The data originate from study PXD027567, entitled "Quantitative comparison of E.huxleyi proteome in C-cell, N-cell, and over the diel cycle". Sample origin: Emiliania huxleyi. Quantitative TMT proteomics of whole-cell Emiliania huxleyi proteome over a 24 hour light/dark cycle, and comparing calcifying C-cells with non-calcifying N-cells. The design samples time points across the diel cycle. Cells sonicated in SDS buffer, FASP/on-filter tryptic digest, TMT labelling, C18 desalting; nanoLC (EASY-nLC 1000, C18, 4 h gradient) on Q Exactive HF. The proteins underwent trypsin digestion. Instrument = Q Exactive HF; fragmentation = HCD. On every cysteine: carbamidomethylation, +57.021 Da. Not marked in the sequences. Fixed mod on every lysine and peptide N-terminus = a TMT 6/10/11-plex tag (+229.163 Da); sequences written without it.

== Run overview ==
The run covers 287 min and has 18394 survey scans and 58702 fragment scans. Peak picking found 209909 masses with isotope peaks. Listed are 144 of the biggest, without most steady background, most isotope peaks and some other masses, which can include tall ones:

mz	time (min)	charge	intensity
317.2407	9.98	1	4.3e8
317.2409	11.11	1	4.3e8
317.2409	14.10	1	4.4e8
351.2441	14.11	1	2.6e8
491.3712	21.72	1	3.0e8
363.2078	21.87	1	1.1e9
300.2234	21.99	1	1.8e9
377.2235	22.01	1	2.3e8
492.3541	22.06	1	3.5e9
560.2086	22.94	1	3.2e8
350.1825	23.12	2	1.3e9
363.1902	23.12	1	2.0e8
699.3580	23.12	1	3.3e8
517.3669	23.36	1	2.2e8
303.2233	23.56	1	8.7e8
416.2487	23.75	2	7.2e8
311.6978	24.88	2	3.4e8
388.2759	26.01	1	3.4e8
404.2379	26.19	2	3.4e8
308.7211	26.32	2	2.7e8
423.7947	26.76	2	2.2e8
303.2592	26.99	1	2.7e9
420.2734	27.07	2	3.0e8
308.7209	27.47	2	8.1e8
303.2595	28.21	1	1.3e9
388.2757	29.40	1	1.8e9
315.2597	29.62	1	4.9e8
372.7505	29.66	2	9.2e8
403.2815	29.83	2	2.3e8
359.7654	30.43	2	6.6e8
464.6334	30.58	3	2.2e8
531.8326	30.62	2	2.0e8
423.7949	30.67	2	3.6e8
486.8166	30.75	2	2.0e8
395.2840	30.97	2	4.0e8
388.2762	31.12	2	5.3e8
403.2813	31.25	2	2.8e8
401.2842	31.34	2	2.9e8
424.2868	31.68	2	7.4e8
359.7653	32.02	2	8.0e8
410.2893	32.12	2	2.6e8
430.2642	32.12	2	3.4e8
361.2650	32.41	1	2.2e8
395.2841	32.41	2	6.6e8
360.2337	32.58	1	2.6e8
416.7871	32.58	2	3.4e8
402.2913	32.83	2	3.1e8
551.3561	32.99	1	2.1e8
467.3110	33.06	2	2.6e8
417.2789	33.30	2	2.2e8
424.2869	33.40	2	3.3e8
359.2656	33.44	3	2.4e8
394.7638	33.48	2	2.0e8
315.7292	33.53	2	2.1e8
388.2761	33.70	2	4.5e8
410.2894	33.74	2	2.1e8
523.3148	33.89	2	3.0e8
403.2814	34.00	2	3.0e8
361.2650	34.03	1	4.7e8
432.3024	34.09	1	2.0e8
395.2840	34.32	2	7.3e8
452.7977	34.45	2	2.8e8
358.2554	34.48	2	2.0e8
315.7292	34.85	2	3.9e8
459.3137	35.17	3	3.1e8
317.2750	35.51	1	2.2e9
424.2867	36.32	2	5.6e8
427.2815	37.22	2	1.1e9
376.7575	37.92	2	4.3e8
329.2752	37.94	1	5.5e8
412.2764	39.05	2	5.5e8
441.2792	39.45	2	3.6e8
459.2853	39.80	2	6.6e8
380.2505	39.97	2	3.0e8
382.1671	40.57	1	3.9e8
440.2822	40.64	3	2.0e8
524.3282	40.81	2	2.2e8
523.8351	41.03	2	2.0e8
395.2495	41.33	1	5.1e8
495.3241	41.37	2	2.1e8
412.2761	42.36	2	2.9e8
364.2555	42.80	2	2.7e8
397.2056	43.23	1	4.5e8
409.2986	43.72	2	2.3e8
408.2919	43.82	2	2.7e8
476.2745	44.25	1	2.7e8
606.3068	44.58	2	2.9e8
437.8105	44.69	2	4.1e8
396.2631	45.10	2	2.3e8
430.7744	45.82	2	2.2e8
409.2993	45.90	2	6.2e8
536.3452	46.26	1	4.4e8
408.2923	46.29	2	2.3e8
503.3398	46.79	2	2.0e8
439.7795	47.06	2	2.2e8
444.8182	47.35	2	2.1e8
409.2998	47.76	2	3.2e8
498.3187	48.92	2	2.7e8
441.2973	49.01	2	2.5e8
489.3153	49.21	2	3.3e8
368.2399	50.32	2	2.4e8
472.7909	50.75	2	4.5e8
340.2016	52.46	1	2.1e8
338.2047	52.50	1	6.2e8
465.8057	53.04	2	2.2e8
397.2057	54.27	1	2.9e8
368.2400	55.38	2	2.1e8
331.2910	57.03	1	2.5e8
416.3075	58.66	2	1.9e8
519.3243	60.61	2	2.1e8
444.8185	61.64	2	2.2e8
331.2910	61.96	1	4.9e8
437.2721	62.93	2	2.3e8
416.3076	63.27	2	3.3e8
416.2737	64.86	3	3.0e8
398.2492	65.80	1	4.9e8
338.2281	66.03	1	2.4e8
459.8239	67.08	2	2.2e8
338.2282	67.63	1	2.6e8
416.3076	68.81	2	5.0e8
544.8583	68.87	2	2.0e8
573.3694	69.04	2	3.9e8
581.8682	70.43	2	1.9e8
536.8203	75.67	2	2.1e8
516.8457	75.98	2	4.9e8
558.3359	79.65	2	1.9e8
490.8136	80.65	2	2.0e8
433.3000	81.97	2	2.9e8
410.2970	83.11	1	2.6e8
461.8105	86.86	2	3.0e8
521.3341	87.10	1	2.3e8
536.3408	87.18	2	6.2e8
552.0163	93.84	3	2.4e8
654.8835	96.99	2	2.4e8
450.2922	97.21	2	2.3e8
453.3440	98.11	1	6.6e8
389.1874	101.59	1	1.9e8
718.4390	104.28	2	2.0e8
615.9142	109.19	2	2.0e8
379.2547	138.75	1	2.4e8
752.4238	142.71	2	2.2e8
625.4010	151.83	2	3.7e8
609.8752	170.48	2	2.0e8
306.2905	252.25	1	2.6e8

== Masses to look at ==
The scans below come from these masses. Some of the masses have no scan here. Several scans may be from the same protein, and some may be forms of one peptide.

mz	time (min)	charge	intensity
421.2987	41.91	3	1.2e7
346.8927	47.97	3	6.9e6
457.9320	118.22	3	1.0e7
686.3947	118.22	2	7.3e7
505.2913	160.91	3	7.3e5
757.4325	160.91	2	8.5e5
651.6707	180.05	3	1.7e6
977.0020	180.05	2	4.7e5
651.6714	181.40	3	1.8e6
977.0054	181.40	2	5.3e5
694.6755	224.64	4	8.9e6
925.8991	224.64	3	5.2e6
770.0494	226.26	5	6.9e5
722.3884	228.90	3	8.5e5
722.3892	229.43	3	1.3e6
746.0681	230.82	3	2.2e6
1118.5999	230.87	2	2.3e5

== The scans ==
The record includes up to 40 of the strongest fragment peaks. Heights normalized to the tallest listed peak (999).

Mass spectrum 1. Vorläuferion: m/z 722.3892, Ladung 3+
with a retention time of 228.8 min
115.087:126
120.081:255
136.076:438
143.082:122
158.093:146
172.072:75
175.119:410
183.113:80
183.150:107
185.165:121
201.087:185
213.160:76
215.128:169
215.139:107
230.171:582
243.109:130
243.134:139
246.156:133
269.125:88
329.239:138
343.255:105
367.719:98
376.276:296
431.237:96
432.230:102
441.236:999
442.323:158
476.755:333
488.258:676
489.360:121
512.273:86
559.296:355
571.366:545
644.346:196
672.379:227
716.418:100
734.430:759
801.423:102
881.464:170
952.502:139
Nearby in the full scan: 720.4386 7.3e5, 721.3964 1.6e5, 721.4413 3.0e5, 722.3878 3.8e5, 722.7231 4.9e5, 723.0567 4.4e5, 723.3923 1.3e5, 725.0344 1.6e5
Call: VLEYM(+15.99)AAEVLELAGNAAR
Est. probability: 0.99
Ions assigned: 734.430 = b4, 488.258 = y5, 230.171 = cleaved tag, 571.366 = b3, 136.076 = immonium Y, 175.119 = y1, 559.296 = y6, 672.379 = y7, 201.087 = internal AE, 881.464 = b5, 442.323 = b2, 158.093 = y1-17, 243.134 = internal LE, 952.502 = b6, 329.239 = b1, 246.156 = y2, 243.109 = internal AGN, 115.087 = internal AA-28, 143.082 = internal AA, 185.165 = internal VL-28, 215.139 = internal LE-28, 801.423 = y8, 716.418 = b4-18, 431.237 = y4, 213.160 = internal VL, 172.072 = internal GN

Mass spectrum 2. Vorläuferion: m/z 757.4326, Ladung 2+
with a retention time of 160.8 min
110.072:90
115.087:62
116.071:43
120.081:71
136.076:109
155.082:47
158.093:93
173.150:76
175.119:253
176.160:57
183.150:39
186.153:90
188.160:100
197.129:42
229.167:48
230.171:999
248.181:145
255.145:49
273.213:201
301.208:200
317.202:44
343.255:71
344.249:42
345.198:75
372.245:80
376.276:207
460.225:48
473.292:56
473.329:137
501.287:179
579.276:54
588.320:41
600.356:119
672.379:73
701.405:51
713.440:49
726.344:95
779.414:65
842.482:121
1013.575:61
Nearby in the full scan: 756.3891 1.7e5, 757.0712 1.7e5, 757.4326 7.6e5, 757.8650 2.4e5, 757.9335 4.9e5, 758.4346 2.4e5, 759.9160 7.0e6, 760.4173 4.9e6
Compared with scan 1, this peptide measures about 651.30 Da lighter. Shared peaks include that scan's y1 and y7. Shifted by that mass: that scan's b6 to 301.208 (b1 here).
Call: AAEVLELAGNAAR
Est. probability: 0.99
Ions assigned: 230.171 = cleaved tag, 175.119 = y1, 273.213 = a1, 301.208 = b1, 501.287 = b3, 842.482 = b6, 600.356 = b4, 158.093 = y1-17, 372.245 = b2, 672.379 = y7, 1013.575 = y10, 473.292 = a3, 713.440 = b5, 344.249 = a2

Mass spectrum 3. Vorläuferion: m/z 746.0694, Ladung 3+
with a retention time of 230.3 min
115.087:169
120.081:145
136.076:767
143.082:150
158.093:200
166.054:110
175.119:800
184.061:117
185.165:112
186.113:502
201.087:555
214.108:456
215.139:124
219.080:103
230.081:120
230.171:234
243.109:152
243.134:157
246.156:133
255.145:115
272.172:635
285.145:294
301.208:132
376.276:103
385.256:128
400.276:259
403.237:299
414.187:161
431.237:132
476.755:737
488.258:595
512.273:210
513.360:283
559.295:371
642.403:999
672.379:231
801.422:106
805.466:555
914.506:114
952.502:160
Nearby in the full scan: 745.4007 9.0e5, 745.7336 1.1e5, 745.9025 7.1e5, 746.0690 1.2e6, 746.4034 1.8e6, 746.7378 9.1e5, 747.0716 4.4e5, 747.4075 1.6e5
Relative to scan 1, the neutral mass is about 71.04 Da heavier. The peaks in common include that scan's y1, y2, y4, y5, y6, y7 and y8. Shifted by that mass: that scan's b1 to 400.276 (b2 here), b2 to 513.360 (b3 here), b3 to 642.403 (b4 here), b4 to 805.466 (b5 here), b5 to 952.502 (b6 here).
Call: AVLEYM(+15.99)AAEVLELAGNAAR
Est. probability: 0.99
Ions assigned: 642.403 = b4, 175.119 = y1, 136.076 = immonium Y, 488.258 = y5, 201.087 = internal AE, 805.466 = b5, 559.295 = y6, 513.360 = b3, 400.276 = b2, 230.171 = cleaved tag, 672.379 = y7, 158.093 = y1-17, 115.087 = internal AA-28, 952.502 = b6, 243.134 = internal LE, 243.109 = internal AGN, 143.082 = internal AA, 246.156 = y2, 301.208 = b1, 431.237 = y4, 215.139 = internal LE-28, 914.506 = y9, 801.422 = y8, 219.080 = internal M(+15.99)A

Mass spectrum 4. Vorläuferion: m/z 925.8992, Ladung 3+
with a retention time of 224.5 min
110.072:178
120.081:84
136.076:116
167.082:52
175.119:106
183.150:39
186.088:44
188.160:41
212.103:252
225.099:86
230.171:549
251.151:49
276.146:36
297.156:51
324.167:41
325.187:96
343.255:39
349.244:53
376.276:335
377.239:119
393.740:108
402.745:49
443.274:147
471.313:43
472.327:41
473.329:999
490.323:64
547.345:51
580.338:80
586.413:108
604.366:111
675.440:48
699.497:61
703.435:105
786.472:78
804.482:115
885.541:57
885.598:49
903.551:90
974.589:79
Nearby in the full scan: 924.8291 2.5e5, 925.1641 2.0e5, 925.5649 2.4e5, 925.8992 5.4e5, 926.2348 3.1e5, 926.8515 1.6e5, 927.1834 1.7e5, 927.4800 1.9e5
Call: FLGGVTVAQGGVLPNIHSVLLPK isolated at M+1
Est. probability: 0.99
Ions assigned: 473.329 = y2, 230.171 = cleaved tag, 376.276 = y1, 212.103 = internal PN, 110.072 = immonium H, 377.239 = b1, 804.482 = b6, 604.366 = b4, 586.413 = y3, 703.435 = b5, 325.187 = internal LPN, 903.551 = b7, 225.099 = internal HS, 120.081 = immonium F, 974.589 = b8, 786.472 = b6-18, 490.323 = b2, 699.497 = y4, 885.541 = b7-18, 349.244 = a1, 547.345 = b3, 885.598 = y6, 251.151 = internal IH, 675.440 = a5, 186.088 = internal QG, 324.167 = internal HSV

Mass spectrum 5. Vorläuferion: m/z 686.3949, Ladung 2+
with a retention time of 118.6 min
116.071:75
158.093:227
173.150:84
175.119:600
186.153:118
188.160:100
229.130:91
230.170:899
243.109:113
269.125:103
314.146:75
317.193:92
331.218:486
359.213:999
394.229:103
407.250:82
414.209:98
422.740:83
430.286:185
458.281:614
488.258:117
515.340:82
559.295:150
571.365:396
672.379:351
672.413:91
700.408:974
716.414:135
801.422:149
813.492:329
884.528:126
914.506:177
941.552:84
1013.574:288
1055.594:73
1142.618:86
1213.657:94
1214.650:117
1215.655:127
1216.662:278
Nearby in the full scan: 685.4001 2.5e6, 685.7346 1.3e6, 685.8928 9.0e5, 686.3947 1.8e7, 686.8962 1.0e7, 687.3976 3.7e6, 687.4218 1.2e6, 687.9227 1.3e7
Relative to scan 2, the neutral mass is about 142.08 Da lighter. The peaks in common include that scan's y1, y7 and y10. Shifted by that mass: that scan's b3 to 359.213 (b1 here), b4 to 458.281 (b2 here), b5 to 571.365 (b3 here), b6 to 700.408 (b4 here).
Call: EVLELAGNAAR
Est. probability: 0.99
Ions assigned: 359.213 = b1, 700.408 = b4, 230.170 = cleaved tag, 458.281 = b2, 175.119 = y1, 331.218 = a1, 571.365 = b3, 672.379 = y7, 813.492 = b5, 1013.574 = y10, 158.093 = y1-17, 430.286 = a2, 914.506 = y9, 559.295 = y6, 801.422 = y8, 884.528 = b6, 488.258 = y5, 243.109 = internal AGN, 414.209 = y4-17, 317.193 = y3, 229.130 = y2-17, 672.413 = a4, 941.552 = b7, 314.146 = internal AGNA, 1055.594 = b8

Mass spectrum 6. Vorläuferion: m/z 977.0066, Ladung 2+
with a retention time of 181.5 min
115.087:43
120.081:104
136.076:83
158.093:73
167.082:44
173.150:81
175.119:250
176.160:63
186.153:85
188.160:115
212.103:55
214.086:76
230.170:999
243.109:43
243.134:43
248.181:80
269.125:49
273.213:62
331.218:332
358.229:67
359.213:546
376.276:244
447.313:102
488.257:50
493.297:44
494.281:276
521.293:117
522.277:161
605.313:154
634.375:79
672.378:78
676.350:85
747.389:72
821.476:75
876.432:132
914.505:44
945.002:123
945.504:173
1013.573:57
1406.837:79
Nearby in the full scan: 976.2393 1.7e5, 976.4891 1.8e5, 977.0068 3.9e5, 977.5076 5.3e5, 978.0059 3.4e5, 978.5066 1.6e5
Compared with scan 1, the neutral mass is about 212.15 Da lighter. The peaks in common include scan 1's y1, y5 and y7. Moved by the same mass: scan 1's b3 to 359.213 (b1 here), b4 to 522.277 (b2 here).
Call: EYM(+15.99)AAEVLELAGNAAR
Est. probability: 0.85
Other contenders: other (0.15)
Ions assigned: 230.170 = cleaved tag, 359.213 = b1, 331.218 = a1, 494.281 = a2, 175.119 = y1, 945.504 = parent-64^2+i, 522.277 = b2, 605.313 = b3-64, 876.432 = b6-64, 945.002 = parent-64^2, 676.350 = b4-64, 136.076 = immonium Y, 672.378 = y7, 158.093 = y1-17, 747.389 = b5-64, 1013.573 = y10, 488.257 = y5, 914.505 = y9, 243.109 = internal AGN

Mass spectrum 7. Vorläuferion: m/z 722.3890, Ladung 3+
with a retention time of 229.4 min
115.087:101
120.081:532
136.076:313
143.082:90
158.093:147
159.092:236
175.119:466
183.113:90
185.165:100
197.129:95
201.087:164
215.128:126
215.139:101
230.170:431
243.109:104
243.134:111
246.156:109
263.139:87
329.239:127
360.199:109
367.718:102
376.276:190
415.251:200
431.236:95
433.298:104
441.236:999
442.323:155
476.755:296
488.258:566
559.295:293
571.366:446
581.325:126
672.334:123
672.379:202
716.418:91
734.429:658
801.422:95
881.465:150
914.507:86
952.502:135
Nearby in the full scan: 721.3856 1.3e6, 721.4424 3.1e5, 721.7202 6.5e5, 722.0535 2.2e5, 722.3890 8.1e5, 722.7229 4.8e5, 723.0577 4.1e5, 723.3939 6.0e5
Same precursor as scan 1. Recurring here: that scan's b6, y1, y2, y4, y5, y6, y7 and y8.
Call: VLEYM(+15.99)AAEVLELAGNAAR
Est. probability: 0.99
Ions assigned: 734.429 = b4, 488.258 = y5, 175.119 = y1, 571.366 = b3, 230.170 = cleaved tag, 136.076 = immonium Y, 559.295 = y6, 672.379 = y7, 201.087 = internal AE, 442.323 = b2, 881.465 = b5, 158.093 = y1-17, 952.502 = b6, 329.239 = b1, 243.134 = internal LE, 246.156 = y2, 243.109 = internal AGN, 115.087 = internal AA-28, 215.139 = internal LE-28, 431.236 = y4, 801.422 = y8, 716.418 = b4-18, 143.082 = internal AA, 914.507 = y9

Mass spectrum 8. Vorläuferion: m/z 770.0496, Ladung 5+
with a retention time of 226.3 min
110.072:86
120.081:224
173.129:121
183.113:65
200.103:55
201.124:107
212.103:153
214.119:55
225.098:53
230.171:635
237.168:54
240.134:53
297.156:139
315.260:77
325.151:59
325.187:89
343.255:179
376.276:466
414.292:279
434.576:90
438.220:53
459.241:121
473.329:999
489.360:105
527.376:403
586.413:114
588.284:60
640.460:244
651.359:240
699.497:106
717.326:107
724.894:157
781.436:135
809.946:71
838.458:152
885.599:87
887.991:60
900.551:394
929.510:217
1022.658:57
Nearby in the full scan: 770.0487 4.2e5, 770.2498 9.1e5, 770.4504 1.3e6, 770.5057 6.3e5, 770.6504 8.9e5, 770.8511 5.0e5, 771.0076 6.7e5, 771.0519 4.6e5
Call: NDEELNKFLGGVTVAQGGVLPNIHSVLLPK
Est. probability: 0.99
Ions assigned: 473.329 = y2, 230.171 = cleaved tag, 376.276 = y1, 651.359 = b7^2, 120.081 = immonium F, 929.510 = b13-18^2, 724.894 = b8^2, 212.103 = internal PN, 838.458 = b11^2, 781.436 = b9^2, 459.241 = b2, 173.129 = internal VT-28, 586.413 = y3, 717.326 = b4, 201.124 = internal VT, 699.497 = y4, 325.187 = internal LPN, 885.599 = y6, 110.072 = immonium H, 809.946 = b10^2, 183.113 = internal VT-18, 887.991 = b12^2, 588.284 = b3, 1022.658 = y7, 214.119 = internal GGV, 200.103 = internal AQ, 237.168 = y2^2, 225.098 = internal HS

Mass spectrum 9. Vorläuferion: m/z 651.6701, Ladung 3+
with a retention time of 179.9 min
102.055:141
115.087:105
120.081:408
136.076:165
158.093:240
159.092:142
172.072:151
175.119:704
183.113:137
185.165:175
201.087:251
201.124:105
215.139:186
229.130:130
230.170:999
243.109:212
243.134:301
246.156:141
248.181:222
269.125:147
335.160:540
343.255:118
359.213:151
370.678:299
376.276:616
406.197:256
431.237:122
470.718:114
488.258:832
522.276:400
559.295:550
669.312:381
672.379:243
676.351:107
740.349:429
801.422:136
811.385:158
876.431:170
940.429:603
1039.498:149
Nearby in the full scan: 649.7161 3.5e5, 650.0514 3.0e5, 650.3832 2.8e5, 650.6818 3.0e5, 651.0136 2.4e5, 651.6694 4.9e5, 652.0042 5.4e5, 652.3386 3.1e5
Same neutral mass as scan 6, in a different charge state, but 2 min earlier. The peaks in common include scan 6's b1, b2, y1, y5 and y7.
Call: EYM(+15.99)AAEVLELAGNAAR
Est. probability: 0.99
Ions assigned: 230.170 = cleaved tag, 488.258 = y5, 175.119 = y1, 940.429 = b6, 559.295 = y6, 740.349 = b4, 522.276 = b2, 669.312 = b3, 243.134 = internal LE, 201.087 = internal AE, 672.379 = y7, 158.093 = y1-17, 243.109 = internal AGN, 215.139 = internal LE-28, 876.431 = b6-64, 136.076 = immonium Y, 811.385 = b5, 359.213 = b1, 172.072 = internal GN, 1039.498 = b7, 102.055 = immonium E, 246.156 = y2, 801.422 = y8, 229.130 = y2-17, 431.237 = y4, 676.351 = b4-64

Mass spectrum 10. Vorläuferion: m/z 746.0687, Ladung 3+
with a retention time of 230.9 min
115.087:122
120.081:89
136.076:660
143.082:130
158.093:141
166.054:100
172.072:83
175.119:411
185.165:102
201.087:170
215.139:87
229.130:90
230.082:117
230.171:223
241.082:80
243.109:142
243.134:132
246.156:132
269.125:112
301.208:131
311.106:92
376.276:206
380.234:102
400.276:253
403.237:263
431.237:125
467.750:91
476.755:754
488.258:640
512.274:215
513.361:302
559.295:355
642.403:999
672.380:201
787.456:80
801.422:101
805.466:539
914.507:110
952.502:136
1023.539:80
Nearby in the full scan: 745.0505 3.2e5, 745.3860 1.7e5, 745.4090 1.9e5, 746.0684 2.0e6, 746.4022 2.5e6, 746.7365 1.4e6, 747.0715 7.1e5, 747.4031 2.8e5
Same precursor as scan 3. The peaks in common include that scan's y1, y2, y4, y5, y6, y7, y8 and y9.
Call: AVLEYM(+15.99)AAEVLELAGNAAR
Est. probability: 0.99
Ions assigned: 642.403 = b4, 136.076 = immonium Y, 488.258 = y5, 805.466 = b5, 175.119 = y1, 559.295 = y6, 513.361 = b3, 400.276 = b2, 230.171 = cleaved tag, 672.380 = y7, 201.087 = internal AE, 243.109 = internal AGN, 158.093 = y1-17, 952.502 = b6, 243.134 = internal LE, 246.156 = y2, 301.208 = b1, 143.082 = internal AA, 431.237 = y4, 115.087 = internal AA-28, 914.507 = y9, 801.422 = y8, 311.106 = internal YM(+15.99), 229.130 = y2-17, 215.139 = internal LE-28, 172.072 = internal GN, 787.456 = b5-18, 1023.539 = b7

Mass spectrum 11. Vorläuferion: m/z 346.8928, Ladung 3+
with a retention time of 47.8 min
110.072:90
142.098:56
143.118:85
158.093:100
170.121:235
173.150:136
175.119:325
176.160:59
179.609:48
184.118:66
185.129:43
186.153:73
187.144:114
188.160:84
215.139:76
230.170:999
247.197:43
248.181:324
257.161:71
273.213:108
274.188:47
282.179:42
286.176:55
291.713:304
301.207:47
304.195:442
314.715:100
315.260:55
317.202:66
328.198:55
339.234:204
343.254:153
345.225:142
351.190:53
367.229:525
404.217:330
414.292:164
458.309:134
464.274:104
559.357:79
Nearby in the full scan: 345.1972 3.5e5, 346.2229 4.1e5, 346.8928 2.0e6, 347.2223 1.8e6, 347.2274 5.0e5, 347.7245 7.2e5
Call: HITLAVR
Est. probability: 0.95
Ions assigned: 230.170 = cleaved tag, 367.229 = b1, 175.119 = y1, 339.234 = a1, 345.225 = y3, 458.309 = y4, 158.093 = y1-17, 110.072 = immonium H, 559.357 = y5, 257.161 = y2-17, 184.118 = b1^2, 328.198 = y3-17, 286.176 = internal TLA, 274.188 = y2, 282.179 = b3-18^2

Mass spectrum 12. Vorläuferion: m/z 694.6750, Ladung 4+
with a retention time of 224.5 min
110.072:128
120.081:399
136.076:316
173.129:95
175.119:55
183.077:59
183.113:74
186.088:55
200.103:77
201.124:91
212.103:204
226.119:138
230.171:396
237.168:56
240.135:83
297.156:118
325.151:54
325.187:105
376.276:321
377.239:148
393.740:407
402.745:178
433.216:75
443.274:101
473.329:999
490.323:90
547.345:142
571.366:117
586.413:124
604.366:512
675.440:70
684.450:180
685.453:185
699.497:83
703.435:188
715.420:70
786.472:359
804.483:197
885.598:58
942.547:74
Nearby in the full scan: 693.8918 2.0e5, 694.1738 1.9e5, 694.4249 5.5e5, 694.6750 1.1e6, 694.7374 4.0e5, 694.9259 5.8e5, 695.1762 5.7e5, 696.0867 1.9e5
Call: FLGGVTVAQGGVLPNIHSVLLPK isolated at M+1
Est. probability: 0.98
Ions assigned: 473.329 = y2, 604.366 = b4, 120.081 = immonium F, 230.171 = cleaved tag, 786.472 = b6-18, 376.276 = y1, 212.103 = internal PN, 804.483 = b6, 703.435 = b5, 377.239 = b1, 547.345 = b3, 110.072 = immonium H, 586.413 = y3, 325.187 = internal LPN, 173.129 = internal VT-28, 201.124 = internal VT, 490.323 = b2, 699.497 = y4, 200.103 = internal AQ, 183.113 = internal VT-18, 675.440 = a5, 885.598 = y6, 237.168 = y2^2, 186.088 = internal QG

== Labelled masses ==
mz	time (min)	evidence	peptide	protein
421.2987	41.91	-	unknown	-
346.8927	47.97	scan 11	HITLAVR	Histone H2A (R1DP38)
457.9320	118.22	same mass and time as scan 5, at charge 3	EVLELAGNAAR	Histone H2A (R1DP38)
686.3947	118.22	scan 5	EVLELAGNAAR	Histone H2A (R1DP38)
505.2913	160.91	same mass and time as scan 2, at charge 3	AAEVLELAGNAAR	Histone H2A (R1DP38)
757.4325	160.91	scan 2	AAEVLELAGNAAR	Histone H2A (R1DP38)
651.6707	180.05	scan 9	EYM(+15.99)AAEVLELAGNAAR	Histone H2A (R1DP38)
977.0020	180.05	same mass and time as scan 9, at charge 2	EYM(+15.99)AAEVLELAGNAAR	Histone H2A (R1DP38)
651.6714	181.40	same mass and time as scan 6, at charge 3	EYM(+15.99)AAEVLELAGNAAR	Histone H2A (R1DP38)
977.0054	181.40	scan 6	EYM(+15.99)AAEVLELAGNAAR	Histone H2A (R1DP38)
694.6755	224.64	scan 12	FLGGVTVAQGGVLPNIHSVLLPK isolated at M+1	Histone H2A (R1DP38)
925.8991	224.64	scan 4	FLGGVTVAQGGVLPNIHSVLLPK isolated at M+1	Histone H2A (R1DP38)
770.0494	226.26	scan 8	NDEELNKFLGGVTVAQGGVLPNIHSVLLPK	Histone H2A (R1DP38)
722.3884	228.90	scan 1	VLEYM(+15.99)AAEVLELAGNAAR	Histone H2A (R1DP38)
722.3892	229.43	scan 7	VLEYM(+15.99)AAEVLELAGNAAR	Histone H2A (R1DP38)
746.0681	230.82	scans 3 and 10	AVLEYM(+15.99)AAEVLELAGNAAR	Histone H2A (R1DP38)
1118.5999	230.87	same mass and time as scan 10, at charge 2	AVLEYM(+15.99)AAEVLELAGNAAR	Histone H2A (R1DP38)

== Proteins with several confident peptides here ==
- Scans 1, 2, 3, 4, 5, 6, 7, 8, 9, 10, 11 and 12: 8 peptides of Histone H2A (EMIHUDRAFT_66170, R1DP38). These scans cover residues 52-70 and 81-117 of its 123 residues.